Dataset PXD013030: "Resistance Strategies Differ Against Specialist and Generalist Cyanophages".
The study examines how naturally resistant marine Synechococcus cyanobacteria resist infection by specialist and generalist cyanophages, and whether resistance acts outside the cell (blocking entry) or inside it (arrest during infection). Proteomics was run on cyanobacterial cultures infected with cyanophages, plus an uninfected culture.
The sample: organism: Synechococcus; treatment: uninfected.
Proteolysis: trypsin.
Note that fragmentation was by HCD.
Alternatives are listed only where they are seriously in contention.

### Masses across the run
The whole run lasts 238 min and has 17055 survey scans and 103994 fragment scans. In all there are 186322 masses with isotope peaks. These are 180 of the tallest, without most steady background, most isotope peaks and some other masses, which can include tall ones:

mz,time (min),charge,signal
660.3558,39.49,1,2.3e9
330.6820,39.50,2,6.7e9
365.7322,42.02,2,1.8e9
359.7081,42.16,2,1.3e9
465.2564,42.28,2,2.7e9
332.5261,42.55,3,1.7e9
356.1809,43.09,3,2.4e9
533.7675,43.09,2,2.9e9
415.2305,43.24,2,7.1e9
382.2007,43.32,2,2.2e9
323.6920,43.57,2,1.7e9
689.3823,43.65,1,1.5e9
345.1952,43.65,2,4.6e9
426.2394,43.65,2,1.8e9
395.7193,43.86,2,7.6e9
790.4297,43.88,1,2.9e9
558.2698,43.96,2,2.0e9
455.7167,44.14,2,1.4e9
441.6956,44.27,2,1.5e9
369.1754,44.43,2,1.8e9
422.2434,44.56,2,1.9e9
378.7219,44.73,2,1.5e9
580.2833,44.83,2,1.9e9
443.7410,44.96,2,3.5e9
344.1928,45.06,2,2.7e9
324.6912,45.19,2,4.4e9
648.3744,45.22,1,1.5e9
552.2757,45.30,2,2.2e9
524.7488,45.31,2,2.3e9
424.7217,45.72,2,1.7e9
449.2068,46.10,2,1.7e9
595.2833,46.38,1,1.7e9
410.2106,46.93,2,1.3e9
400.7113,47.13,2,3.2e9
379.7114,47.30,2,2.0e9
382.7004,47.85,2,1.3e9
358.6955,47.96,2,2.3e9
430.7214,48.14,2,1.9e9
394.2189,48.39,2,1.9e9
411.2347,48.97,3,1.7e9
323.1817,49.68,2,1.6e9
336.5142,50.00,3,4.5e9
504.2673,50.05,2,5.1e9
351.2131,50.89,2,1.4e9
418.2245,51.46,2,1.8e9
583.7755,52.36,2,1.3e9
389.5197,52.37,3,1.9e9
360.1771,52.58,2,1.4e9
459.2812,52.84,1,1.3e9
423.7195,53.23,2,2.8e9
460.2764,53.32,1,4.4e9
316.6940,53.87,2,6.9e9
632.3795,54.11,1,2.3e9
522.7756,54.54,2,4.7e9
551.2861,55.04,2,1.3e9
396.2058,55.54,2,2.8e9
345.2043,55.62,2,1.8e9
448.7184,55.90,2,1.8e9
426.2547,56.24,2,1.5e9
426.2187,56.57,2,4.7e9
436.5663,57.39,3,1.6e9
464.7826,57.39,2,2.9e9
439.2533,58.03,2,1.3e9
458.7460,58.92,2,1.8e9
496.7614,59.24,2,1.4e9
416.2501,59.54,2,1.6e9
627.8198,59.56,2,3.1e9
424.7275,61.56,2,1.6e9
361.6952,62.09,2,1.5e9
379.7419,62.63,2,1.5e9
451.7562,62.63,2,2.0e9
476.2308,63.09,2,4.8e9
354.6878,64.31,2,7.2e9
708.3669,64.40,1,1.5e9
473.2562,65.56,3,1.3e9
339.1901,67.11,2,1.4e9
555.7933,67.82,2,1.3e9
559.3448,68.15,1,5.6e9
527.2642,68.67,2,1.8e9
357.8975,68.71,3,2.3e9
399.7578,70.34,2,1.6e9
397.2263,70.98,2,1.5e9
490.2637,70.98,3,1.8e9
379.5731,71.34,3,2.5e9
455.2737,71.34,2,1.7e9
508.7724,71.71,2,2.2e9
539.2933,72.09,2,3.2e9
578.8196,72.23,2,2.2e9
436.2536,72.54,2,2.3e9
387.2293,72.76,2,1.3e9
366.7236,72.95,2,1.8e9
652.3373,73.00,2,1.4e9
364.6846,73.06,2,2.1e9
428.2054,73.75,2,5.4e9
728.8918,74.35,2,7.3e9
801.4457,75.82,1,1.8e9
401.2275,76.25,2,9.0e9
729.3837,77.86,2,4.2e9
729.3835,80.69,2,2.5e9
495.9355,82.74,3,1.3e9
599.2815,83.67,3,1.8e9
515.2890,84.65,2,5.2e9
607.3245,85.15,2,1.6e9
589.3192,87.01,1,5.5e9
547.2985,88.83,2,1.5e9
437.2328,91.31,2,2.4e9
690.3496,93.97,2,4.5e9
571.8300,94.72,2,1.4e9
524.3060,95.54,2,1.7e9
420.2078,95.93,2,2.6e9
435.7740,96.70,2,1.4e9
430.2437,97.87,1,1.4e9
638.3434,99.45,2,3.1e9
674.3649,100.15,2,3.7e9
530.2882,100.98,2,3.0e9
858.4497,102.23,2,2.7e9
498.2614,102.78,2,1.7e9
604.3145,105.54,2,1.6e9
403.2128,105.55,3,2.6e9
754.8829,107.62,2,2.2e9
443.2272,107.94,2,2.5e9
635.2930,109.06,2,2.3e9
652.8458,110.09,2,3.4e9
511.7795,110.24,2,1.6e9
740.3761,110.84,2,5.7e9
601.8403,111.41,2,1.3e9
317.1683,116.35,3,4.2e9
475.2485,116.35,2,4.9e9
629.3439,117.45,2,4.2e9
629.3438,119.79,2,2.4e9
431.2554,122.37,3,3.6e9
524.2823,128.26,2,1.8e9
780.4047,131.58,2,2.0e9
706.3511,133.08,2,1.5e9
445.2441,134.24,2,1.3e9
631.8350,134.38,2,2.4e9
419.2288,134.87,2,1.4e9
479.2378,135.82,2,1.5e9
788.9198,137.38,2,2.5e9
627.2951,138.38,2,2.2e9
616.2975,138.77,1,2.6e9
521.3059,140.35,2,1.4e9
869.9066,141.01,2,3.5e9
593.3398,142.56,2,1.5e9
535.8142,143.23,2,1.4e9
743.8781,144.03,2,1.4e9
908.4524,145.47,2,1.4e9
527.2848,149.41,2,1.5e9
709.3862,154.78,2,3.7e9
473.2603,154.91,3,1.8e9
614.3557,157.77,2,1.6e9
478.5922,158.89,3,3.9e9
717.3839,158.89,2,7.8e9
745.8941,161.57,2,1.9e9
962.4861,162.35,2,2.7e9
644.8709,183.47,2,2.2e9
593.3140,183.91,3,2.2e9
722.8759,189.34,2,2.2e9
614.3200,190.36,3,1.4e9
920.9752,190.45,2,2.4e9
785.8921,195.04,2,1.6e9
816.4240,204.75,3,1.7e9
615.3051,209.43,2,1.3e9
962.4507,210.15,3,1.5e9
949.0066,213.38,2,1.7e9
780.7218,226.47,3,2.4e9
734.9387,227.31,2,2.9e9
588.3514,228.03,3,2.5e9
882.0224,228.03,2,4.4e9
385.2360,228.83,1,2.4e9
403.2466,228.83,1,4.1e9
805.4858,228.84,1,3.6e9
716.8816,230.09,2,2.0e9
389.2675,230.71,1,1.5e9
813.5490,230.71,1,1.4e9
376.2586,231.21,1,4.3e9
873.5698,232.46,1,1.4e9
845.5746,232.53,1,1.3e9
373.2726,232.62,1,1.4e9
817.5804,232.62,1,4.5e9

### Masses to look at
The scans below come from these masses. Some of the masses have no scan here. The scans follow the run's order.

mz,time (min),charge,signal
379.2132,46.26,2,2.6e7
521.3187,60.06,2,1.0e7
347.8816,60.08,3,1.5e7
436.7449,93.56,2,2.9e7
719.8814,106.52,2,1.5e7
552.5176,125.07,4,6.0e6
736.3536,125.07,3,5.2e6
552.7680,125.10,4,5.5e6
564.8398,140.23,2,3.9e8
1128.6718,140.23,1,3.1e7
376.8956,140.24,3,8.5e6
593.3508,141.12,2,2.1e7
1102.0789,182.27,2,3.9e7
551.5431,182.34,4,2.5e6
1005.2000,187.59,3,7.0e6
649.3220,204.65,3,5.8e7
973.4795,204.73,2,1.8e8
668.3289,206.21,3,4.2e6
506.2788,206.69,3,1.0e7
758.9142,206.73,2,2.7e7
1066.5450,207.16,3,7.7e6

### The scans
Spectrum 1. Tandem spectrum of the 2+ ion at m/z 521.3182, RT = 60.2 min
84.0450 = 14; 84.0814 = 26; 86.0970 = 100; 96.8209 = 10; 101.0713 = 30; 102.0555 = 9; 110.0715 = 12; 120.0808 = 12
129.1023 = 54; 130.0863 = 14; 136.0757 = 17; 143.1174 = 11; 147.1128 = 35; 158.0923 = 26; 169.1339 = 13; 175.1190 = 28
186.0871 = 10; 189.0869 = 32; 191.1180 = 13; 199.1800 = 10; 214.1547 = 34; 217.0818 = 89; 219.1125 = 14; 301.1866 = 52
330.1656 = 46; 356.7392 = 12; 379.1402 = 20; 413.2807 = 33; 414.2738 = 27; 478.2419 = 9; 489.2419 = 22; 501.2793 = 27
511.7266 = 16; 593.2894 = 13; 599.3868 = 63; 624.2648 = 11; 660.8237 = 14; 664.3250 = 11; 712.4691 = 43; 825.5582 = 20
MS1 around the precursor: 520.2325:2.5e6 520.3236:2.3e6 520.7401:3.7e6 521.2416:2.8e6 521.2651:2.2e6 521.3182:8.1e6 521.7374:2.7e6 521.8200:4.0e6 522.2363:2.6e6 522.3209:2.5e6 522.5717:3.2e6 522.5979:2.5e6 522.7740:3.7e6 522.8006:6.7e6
Best hit: SELLGKPVAK
How sure: 99%
Interpreted peaks:
84.0450  immonium E-H2O
84.0814  immonium K-NH3
86.0970  immonium L/I
102.0555  immonium E
129.1023  y1-H2O
130.0863  y1-NH3
147.1128  y1
189.0869  a2
217.0818  b2
330.1656  b3
356.7392  y7^2+
413.2807  y8^2+
414.2738  y4
599.3868  y6
712.4691  y7
825.5582  y8

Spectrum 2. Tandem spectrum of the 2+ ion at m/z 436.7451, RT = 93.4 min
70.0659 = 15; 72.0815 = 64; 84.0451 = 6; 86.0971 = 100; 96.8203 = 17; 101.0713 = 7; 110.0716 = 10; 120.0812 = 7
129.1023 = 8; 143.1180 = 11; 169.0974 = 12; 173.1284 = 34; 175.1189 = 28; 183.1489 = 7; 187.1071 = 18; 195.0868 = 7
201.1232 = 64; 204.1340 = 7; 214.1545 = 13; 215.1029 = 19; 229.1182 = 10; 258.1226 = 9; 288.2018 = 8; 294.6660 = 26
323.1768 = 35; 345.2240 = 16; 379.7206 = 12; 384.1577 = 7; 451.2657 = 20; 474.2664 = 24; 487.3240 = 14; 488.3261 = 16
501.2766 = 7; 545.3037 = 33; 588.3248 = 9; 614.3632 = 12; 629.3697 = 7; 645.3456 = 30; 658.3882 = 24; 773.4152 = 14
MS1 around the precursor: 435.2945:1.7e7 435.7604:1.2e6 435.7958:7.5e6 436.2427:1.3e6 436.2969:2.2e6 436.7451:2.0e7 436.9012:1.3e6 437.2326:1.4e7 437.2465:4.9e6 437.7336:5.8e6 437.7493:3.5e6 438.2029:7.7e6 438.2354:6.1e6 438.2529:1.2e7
Best hit: VDLAEAVR
How sure: 99%
Interpreted peaks:
72.0815  immonium V
84.0451  immonium E-H2O
86.0971  immonium L/I
175.1189  y1
187.1071  a2
201.1232  DL-CO internal
215.1029  b2
229.1182  DL internal
345.2240  y3
474.2664  y4
545.3037  y5
658.3882  y6
773.4152  y7

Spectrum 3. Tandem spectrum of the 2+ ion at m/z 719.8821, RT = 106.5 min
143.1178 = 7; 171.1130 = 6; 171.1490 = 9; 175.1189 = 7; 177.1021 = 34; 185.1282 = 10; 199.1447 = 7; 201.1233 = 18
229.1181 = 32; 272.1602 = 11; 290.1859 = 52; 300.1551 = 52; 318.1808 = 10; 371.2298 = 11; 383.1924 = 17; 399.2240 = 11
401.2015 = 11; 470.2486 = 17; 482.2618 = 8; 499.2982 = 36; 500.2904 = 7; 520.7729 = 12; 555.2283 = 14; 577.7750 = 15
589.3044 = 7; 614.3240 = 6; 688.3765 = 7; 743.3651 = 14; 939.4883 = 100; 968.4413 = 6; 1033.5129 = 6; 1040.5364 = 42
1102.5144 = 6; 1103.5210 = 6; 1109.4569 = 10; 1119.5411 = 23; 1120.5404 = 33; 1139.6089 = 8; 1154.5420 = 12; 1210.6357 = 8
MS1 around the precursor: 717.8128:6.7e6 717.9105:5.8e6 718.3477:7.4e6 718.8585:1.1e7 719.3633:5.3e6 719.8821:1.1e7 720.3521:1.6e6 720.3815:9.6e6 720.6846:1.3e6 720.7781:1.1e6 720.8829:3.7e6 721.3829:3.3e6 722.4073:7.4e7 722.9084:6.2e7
Best hit: VEAVTPVEDPNLR
How sure: 99%
Interpreted peaks:
143.1178  AV-CO internal
171.1130  AV internal
175.1189  y1
201.1233  a2
229.1181  b2
272.1602  a3
300.1551  b3
371.2298  a4
399.2240  b4
401.2015  EAVT internal
470.2486  y8^2+
482.2618  b5-H2O
499.2982  y4
520.7729  y9^2+
614.3240  y5
743.3651  y6
939.4883  y8
1040.5364  y9
1139.6089  y10
1210.6357  y11

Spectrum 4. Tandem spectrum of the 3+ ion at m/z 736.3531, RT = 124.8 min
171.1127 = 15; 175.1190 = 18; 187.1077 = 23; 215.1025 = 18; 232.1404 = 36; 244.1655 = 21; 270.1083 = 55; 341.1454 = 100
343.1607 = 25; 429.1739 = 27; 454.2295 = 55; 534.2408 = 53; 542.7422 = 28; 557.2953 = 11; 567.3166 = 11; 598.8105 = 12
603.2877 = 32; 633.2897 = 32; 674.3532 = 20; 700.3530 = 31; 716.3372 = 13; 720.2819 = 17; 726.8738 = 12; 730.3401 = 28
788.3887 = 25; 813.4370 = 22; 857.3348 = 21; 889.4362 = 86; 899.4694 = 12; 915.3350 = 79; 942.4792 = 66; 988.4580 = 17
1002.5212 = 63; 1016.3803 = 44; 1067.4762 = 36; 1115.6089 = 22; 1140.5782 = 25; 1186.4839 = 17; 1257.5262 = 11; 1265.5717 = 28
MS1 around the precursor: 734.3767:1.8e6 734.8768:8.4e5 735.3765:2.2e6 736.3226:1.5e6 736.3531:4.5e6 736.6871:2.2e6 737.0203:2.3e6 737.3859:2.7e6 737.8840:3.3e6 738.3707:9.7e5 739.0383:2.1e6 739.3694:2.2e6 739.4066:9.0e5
Best hit: RFNPANLEPTPLHEDEDGR
How sure: 90%
Interpreted peaks:
175.1190  y1
232.1404  y2
429.1739  y7^2+
454.2295  NLEP internal
534.2408  y9^2+
633.2897  y11^2+
700.3530  b6
720.2819  y6
813.4370  b7
857.3348  y7
942.4792  b8
988.4580  b17^2+
1067.4762  y9
1140.5782  b10
1265.5717  y11

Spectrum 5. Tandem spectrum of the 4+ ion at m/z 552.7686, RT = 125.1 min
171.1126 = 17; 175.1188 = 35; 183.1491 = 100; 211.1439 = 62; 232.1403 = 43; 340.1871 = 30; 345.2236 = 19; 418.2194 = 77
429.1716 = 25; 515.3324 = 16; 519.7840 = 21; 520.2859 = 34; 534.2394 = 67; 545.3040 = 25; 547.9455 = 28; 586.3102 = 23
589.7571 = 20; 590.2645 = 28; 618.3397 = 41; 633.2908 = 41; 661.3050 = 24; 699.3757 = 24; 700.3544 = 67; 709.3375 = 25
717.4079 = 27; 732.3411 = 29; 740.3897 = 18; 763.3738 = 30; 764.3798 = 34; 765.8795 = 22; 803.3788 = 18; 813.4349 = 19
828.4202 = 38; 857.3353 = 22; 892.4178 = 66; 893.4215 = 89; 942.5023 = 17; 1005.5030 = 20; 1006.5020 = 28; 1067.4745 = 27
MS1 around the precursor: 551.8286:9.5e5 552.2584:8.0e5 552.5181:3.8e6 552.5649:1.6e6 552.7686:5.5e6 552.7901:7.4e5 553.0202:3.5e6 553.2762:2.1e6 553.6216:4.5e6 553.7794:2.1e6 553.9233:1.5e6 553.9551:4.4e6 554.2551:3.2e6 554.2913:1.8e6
Best hit: RFNPANLEPTPLHEDEDGR as its M+1 isotope
How sure: 99%
Interpreted peaks:
175.1188  y1
232.1403  y2
340.1871  LEP internal
418.2194  b3
429.1716  y7^2+
534.2394  y9^2+
586.3102  b5
633.2908  y11^2+
700.3544  b6
813.4349  b7
857.3353  y7
1067.4745  y9

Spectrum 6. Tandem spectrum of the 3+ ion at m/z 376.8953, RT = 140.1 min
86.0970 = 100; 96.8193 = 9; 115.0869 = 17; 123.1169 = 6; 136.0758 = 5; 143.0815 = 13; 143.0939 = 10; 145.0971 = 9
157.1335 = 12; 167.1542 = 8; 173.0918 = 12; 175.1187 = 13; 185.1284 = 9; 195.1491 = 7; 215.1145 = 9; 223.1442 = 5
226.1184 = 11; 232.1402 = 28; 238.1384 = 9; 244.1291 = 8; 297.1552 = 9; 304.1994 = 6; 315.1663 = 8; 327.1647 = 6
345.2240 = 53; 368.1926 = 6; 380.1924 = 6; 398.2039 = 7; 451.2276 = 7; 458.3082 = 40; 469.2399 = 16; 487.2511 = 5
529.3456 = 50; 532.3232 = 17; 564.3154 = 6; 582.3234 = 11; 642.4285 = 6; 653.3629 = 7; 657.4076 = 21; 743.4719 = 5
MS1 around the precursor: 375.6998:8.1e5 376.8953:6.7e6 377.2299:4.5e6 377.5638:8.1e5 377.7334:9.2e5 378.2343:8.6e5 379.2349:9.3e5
Best hit: AATAATIALLGR
How sure: 99%
Interpreted peaks:
86.0970  immonium L/I
115.0869  a2
143.0815  b2
145.0971  AT-CO internal
157.1335  IA-CO internal
173.0918  AT internal
175.1187  y1
185.1284  IA internal
215.1145  y2-NH3
226.1184  b3-H2O
232.1402  y2
244.1291  b3
297.1552  b4-H2O
315.1663  b4
345.2240  y3
368.1926  b5-H2O
458.3082  y4
469.2399  b6-H2O
487.2511  b6
529.3456  y5
582.3234  b7-H2O
642.4285  y6
653.3629  b8-H2O
743.4719  y7

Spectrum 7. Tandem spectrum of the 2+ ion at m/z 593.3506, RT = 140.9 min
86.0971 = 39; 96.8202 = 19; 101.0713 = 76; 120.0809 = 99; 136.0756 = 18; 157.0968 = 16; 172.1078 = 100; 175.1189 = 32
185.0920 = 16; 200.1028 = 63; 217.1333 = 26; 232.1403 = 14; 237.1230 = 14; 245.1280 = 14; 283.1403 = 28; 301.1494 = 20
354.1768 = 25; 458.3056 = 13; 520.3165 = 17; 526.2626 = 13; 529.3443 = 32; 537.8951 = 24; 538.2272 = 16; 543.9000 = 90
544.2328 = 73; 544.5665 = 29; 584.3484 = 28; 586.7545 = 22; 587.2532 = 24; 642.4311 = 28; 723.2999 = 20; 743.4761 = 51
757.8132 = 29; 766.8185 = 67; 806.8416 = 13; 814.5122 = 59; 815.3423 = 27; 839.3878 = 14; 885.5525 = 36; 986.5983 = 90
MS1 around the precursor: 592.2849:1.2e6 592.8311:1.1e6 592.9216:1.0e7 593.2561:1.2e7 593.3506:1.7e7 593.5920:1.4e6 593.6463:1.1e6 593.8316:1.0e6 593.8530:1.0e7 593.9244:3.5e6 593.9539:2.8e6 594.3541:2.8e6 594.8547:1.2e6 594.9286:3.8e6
Compared with scan 6, this peptide measures about 57.02 Da heavier. Recurring here: scan 6's y1, y2, y4, y5, y6 and y7. Moved by the same mass: that scan's b2 to 200.1028, b3 to 301.1494.
Best hit: [+57.0215]-AATAATIALLGR
How sure: 65%
Also possible: something unlisted (confidence 35%)
Interpreted peaks:
86.0971  immonium L/I
101.0713  a1
172.1078  a2
175.1189  y1
200.1028  b2
232.1403  y2
283.1403  b3-H2O
301.1494  b3
354.1768  b4-H2O
458.3056  y4
520.3165  y11-H2O^2+
526.2626  b6-H2O
529.3443  y5
584.3484  p-H2O^2+
642.4311  y6
743.4761  y7
814.5122  y8
885.5525  y9
986.5983  y10

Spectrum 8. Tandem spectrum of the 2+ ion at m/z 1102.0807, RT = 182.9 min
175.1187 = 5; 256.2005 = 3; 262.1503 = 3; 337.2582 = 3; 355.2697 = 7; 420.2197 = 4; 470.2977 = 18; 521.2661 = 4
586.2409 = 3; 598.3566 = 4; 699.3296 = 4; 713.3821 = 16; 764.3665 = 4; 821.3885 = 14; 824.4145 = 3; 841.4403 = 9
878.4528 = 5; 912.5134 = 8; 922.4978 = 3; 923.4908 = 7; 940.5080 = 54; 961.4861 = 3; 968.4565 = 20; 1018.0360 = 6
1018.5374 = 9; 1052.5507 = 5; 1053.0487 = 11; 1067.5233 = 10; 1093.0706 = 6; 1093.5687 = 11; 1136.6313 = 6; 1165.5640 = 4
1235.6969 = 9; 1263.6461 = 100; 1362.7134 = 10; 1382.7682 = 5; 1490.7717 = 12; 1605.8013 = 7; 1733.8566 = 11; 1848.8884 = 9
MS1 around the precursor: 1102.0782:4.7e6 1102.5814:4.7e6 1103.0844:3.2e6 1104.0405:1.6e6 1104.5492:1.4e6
Best hit: KLIDQDQVPVVFGGWTSASR
How sure: 99%
Interpreted peaks:
175.1187  y1
262.1503  y2
337.2582  b3-H2O
355.2697  b3
420.2197  y4
470.2977  b4
521.2661  y5
598.3566  b5
713.3821  b6
764.3665  y7
821.3885  y8
824.4145  b7-NH3
841.4403  b7
912.5134  a8
922.4978  b8-H2O
940.5080  b8
968.4565  y9
1067.5233  y10
1093.0706  p-H2O^2+
1093.5687  p-NH3^2+
1136.6313  b10
1235.6969  b11
1263.6461  y12
1362.7134  y13
1382.7682  b12
1490.7717  y14
1605.8013  y15
1733.8566  y16
1848.8884  y17

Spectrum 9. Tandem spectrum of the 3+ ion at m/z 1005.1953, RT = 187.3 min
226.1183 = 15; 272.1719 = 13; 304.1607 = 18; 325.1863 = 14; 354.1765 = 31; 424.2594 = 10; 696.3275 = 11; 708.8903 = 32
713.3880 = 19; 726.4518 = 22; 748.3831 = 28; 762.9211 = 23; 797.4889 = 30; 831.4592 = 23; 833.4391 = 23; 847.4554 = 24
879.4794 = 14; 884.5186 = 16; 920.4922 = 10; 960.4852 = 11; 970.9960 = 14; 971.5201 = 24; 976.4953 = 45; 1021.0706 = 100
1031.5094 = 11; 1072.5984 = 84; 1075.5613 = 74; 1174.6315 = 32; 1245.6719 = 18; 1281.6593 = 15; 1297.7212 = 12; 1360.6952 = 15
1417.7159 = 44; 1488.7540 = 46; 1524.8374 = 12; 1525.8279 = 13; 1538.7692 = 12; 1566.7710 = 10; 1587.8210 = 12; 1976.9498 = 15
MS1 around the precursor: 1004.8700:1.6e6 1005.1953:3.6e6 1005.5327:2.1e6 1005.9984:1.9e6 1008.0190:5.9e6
Best hit: RLETLLASSTPQQVAGDAVVEVNTTDGIK as its M+1 isotope
How sure: 90%
Interpreted peaks:
226.1183  PQ internal
354.1765  PQQ internal
713.3880  b13^2+
726.4518  b6
748.3831  y7
762.9211  b14^2+
797.4889  b7
847.4554  y8
884.5186  b8
970.9960  y19^2+
976.4953  y9
1072.5984  b10
1075.5613  y10
1174.6315  y11
1245.6719  y12
1297.7212  b12
1360.6952  y13
1417.7159  y14
1488.7540  y15
1524.8374  b14
1525.8279  b14 isotope
1587.8210  y16

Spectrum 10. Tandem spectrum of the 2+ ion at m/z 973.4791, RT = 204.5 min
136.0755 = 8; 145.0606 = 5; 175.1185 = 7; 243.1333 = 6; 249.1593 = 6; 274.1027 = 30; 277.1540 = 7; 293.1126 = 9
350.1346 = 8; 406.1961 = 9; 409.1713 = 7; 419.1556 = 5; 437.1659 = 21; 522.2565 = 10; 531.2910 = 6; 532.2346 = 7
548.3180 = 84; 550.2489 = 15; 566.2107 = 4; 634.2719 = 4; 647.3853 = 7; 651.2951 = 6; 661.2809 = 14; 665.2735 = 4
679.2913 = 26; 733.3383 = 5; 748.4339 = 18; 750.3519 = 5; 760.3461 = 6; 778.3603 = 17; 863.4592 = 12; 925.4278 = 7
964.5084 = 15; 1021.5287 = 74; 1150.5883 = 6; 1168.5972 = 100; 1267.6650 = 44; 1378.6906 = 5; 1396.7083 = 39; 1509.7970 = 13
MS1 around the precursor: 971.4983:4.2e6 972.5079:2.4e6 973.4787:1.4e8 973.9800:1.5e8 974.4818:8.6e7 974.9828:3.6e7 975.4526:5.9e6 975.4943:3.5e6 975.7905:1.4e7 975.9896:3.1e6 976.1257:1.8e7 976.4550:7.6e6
Best hit: SGEYLEVFGTDTVPYLR
How sure: 99%
Interpreted peaks:
136.0755  immonium Y
145.0606  b2
175.1185  y1
243.1333  LE internal
249.1593  YL-CO internal
274.1027  b3
277.1540  YL internal
293.1126  EY internal
350.1346  GEY internal
406.1961  EYL internal
409.1713  a4
419.1556  b4-H2O
437.1659  b4
522.2565  a5
531.2910  y4-NH3
532.2346  b5-H2O
548.3180  y4
550.2489  b5
647.3853  y5
651.2951  a6
661.2809  b6-H2O
679.2913  b6
748.4339  y6
760.3461  b7-H2O
778.3603  b7
863.4592  y7
925.4278  b8
964.5084  y8
1021.5287  y9
1150.5883  y10-H2O
1168.5972  y10
1267.6650  y11
1378.6906  y12-H2O
1396.7083  y12
1509.7970  y13

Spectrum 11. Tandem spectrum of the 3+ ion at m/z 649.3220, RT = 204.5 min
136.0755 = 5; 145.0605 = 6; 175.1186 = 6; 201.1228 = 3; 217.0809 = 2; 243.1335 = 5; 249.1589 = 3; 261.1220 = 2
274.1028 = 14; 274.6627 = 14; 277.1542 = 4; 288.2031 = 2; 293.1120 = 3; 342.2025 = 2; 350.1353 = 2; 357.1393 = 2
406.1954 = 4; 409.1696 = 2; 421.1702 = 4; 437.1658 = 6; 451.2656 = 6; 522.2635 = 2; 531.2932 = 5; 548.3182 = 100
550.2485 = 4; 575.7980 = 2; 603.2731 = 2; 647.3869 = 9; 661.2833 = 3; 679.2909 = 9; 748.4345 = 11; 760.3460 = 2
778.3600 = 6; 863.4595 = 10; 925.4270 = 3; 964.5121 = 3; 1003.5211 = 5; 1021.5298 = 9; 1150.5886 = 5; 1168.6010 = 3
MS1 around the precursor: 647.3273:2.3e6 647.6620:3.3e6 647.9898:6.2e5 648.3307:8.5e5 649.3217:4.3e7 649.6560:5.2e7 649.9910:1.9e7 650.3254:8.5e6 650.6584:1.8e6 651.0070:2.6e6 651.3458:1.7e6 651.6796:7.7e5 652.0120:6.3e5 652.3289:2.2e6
Same neutral mass as scan 10, at another charge and at about the same time. Recurring here: that scan's y1, y4, y5, y6, y7, y8, y9 and y10.
Best hit: SGEYLEVFGTDTVPYLR
How sure: 99%
Interpreted peaks:
136.0755  immonium Y
145.0605  b2
175.1186  y1
201.1228  TV internal
217.0809  TD internal
243.1335  LE internal
249.1589  YL-CO internal
261.1220  PY internal
274.1028  b3
274.6627  y4^2+
277.1542  YL internal
288.2031  y2
293.1120  EY internal
342.2025  LEV internal
350.1353  GEY internal
406.1954  EYL internal
409.1696  a4
421.1702  FGTD internal
437.1658  b4
451.2656  y3
531.2932  y4-NH3
548.3182  y4
550.2485  b5
575.7980  y10-H2O^2+
647.3869  y5
661.2833  b6-H2O
679.2909  b6
748.4345  y6
760.3460  b7-H2O
778.3600  b7
863.4595  y7
925.4270  b8
964.5121  y8
1003.5211  y9-H2O
1021.5298  y9
1150.5886  y10-H2O
1168.6010  y10

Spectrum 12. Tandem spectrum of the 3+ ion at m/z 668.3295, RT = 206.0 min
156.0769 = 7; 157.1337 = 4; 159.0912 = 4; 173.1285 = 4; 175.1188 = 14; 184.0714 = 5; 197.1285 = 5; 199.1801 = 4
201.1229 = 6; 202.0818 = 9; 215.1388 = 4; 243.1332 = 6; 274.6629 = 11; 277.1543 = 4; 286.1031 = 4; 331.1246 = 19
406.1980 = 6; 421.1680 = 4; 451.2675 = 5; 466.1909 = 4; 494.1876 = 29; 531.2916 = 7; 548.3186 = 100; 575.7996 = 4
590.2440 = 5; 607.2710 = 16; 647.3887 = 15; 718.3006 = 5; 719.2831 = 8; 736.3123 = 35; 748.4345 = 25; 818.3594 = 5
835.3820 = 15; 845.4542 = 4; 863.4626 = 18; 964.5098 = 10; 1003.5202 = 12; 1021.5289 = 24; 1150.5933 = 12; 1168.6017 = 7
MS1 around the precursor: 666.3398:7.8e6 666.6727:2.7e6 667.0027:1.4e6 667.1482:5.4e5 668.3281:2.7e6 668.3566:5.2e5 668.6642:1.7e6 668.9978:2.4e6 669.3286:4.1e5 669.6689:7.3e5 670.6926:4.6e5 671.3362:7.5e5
Compared with scan 11, the neutral mass is about 57.02 Da heavier. Shared peaks include scan 11's y4, y4^2+, y5, y6, y7, y8, y9 and y10. Shifted by that mass: that scan's b2 to 202.0818, b3 to 331.1246, b4 to 494.1876, b5 to 607.2710, b6 to 736.3123.
Best hit: [+57.0215]-SGEYLEVFGTDTVPYLR
How sure: 75%
Also possible: something unlisted (confidence 25%)
Interpreted peaks:
173.1285  TV-CO internal
175.1188  y1
184.0714  b2-H2O
197.1285  VP internal
201.1229  TV internal
202.0818  b2
215.1388  LE-CO internal
243.1332  LE internal
274.6629  y4^2+
277.1543  YL internal
331.1246  b3
406.1980  EYL internal
421.1680  FGTD internal
451.2675  y3
466.1909  a4
494.1876  b4
531.2916  y4-NH3
548.3186  y4
575.7996  y10-H2O^2+
607.2710  b5
647.3887  y5
718.3006  b6-H2O
736.3123  b6
748.4345  y6
835.3820  b7
845.4542  y7-H2O
863.4626  y7
964.5098  y8
1003.5202  y9-H2O
1021.5289  y9
1150.5933  y10-H2O
1168.6017  y10

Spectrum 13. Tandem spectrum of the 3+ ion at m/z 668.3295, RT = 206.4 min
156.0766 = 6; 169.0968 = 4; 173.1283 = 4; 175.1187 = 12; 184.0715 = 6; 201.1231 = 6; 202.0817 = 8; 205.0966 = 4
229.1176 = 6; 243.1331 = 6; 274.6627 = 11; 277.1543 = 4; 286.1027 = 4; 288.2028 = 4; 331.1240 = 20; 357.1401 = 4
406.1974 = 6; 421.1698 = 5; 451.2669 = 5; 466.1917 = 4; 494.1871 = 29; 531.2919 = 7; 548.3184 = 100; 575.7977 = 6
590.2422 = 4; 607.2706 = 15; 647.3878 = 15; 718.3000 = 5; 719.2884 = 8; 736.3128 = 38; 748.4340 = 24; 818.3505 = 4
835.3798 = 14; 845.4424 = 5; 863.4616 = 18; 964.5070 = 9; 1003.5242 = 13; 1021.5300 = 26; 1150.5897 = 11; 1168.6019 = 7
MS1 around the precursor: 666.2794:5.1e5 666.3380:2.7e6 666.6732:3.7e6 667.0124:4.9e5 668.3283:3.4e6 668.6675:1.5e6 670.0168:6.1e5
Compared with scan 11, the neutral mass is about 57.02 Da heavier. Shared peaks include scan 11's y4, y4^2+, y5, y6, y7, y8, y9 and y10. Shifted by that mass: that scan's b2 to 202.0817, b3 to 331.1240, b4 to 494.1871, b5 to 607.2706, b6 to 736.3128.
Best hit: [+57.0215]-SGEYLEVFGTDTVPYLR
How sure: 75%
Also possible: something unlisted (confidence 25%)
Interpreted peaks:
173.1283  TV-CO internal
175.1187  y1
184.0715  b2-H2O
201.1231  TV internal
202.0817  b2
205.0966  FG internal
229.1176  EV internal
243.1331  LE internal
274.6627  y4^2+
277.1543  YL internal
288.2028  y2
331.1240  b3
406.1974  EYL internal
421.1698  FGTD internal
451.2669  y3
466.1917  a4
494.1871  b4
531.2919  y4-NH3
548.3184  y4
575.7977  y10-H2O^2+
607.2706  b5
647.3878  y5
718.3000  b6-H2O
736.3128  b6
748.4340  y6
835.3798  b7
845.4424  y7-H2O
863.4616  y7
964.5070  y8
1003.5242  y9-H2O
1021.5300  y9
1150.5897  y10-H2O
1168.6019  y10

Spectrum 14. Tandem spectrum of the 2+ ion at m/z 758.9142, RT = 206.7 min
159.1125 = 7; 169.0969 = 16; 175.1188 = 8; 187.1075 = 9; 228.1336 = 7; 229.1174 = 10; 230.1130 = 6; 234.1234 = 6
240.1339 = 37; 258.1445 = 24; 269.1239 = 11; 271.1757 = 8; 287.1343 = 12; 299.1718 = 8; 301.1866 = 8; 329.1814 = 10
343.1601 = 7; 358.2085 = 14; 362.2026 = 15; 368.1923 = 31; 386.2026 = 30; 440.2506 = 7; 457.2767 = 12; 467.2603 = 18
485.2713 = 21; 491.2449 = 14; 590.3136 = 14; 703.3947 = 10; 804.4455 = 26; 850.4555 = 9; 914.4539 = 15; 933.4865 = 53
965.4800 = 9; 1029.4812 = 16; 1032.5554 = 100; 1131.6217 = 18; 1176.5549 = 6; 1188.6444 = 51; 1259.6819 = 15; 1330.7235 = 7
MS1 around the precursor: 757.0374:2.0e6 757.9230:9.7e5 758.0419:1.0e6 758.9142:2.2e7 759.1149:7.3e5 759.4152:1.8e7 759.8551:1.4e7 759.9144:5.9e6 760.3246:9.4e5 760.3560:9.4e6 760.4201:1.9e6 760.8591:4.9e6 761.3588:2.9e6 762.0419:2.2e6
Best hit: VSAAGVVETLVESGAK
How sure: 99%
Interpreted peaks:
159.1125  a2
169.0969  b2-H2O
187.1075  b2
228.1336  AGV internal
230.1130  SAA internal
240.1339  b3-H2O
258.1445  b3
287.1343  SAAG internal
299.1718  AAGV internal
301.1866  a4
329.1814  b4
358.2085  a5
362.2026  y4
368.1923  b5-H2O
386.2026  b5
457.2767  a6
467.2603  b6-H2O
485.2713  b6
491.2449  y5
590.3136  y6
703.3947  y7
804.4455  y8
933.4865  y9
1032.5554  y10
1131.6217  y11
1188.6444  y12
1259.6819  y13
1330.7235  y14
Probably mixed in: LDNFDGFQM[+15.9949]LFR (2+), giving y1 175.1188, b2 229.1174, b3 343.1601, y7 914.4539, y8 1029.4812, y9 1176.5549

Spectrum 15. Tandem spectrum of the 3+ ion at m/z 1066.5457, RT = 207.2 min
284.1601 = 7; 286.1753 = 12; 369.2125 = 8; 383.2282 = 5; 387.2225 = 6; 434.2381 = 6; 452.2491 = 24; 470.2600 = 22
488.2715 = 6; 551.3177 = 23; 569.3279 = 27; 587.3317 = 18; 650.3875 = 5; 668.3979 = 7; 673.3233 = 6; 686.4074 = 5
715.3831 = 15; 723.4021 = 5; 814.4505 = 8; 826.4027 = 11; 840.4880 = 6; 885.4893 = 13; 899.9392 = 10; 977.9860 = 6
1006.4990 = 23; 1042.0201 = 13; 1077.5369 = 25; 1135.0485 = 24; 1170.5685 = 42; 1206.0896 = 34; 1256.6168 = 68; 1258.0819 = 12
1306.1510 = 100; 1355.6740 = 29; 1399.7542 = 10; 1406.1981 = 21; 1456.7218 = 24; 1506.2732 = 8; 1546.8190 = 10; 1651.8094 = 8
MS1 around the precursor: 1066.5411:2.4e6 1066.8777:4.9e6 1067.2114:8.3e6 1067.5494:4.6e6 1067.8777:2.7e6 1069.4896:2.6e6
Best hit: SVVTTVVTAADAAGRFPSQN[-17.0265]DLEAVQGNIQR
How sure: 50%
Also possible: SVVTTVVTAADAAGRFPSQ[-17.0265]NDLEAVQGNIQR (confidence 20%); something unlisted (confidence 30%)
Interpreted peaks for the leading candidate:
286.1753  b3
369.2125  b4-H2O
387.2225  b4
470.2600  b5-H2O
488.2715  b5
569.3279  b6-H2O
668.3979  b7-H2O
686.4074  b7
715.3831  y6
814.4505  y7
826.4027  y15^2+
840.4880  b9-H2O
885.4893  y8
899.9392  y16^2+
977.9860  y17^2+
1006.4990  y18^2+
1042.0201  y19^2+
1077.5369  y20^2+
1135.0485  y21^2+
1170.5685  y22^2+
1206.0896  y23^2+
1256.6168  y24^2+
1306.1510  b26^2+
1355.6740  y26^2+
1399.7542  b15
1406.1981  y27^2+
1456.7218  y28^2+
1506.2732  y29^2+
1546.8190  b16
1651.8094  y15

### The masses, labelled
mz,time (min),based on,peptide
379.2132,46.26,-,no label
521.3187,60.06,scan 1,SELLGKPVAK
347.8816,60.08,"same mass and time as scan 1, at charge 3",SELLGKPVAK
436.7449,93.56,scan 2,VDLAEAVR
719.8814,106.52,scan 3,VEAVTPVEDPNLR
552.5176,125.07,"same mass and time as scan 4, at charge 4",RFNPANLEPTPLHEDEDGR
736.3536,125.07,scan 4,RFNPANLEPTPLHEDEDGR
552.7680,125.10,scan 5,RFNPANLEPTPLHEDEDGR as its M+1 isotope
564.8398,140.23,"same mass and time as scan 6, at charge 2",AATAATIALLGR
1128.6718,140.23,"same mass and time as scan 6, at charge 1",AATAATIALLGR
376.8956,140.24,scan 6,AATAATIALLGR
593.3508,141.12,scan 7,[+57.0215]-AATAATIALLGR (uncertain)
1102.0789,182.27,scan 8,KLIDQDQVPVVFGGWTSASR
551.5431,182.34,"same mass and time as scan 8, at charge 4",KLIDQDQVPVVFGGWTSASR
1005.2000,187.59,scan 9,RLETLLASSTPQQVAGDAVVEVNTTDGIK as its M+1 isotope
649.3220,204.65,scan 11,SGEYLEVFGTDTVPYLR
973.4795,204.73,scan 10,SGEYLEVFGTDTVPYLR
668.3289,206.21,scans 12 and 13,[+57.0215]-SGEYLEVFGTDTVPYLR (uncertain)
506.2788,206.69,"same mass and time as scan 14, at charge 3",VSAAGVVETLVESGAK
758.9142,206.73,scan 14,VSAAGVVETLVESGAK
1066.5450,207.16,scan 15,SVVTTVVTAADAAGRFPSQN[-17.0265]DLEAVQGNIQR (uncertain)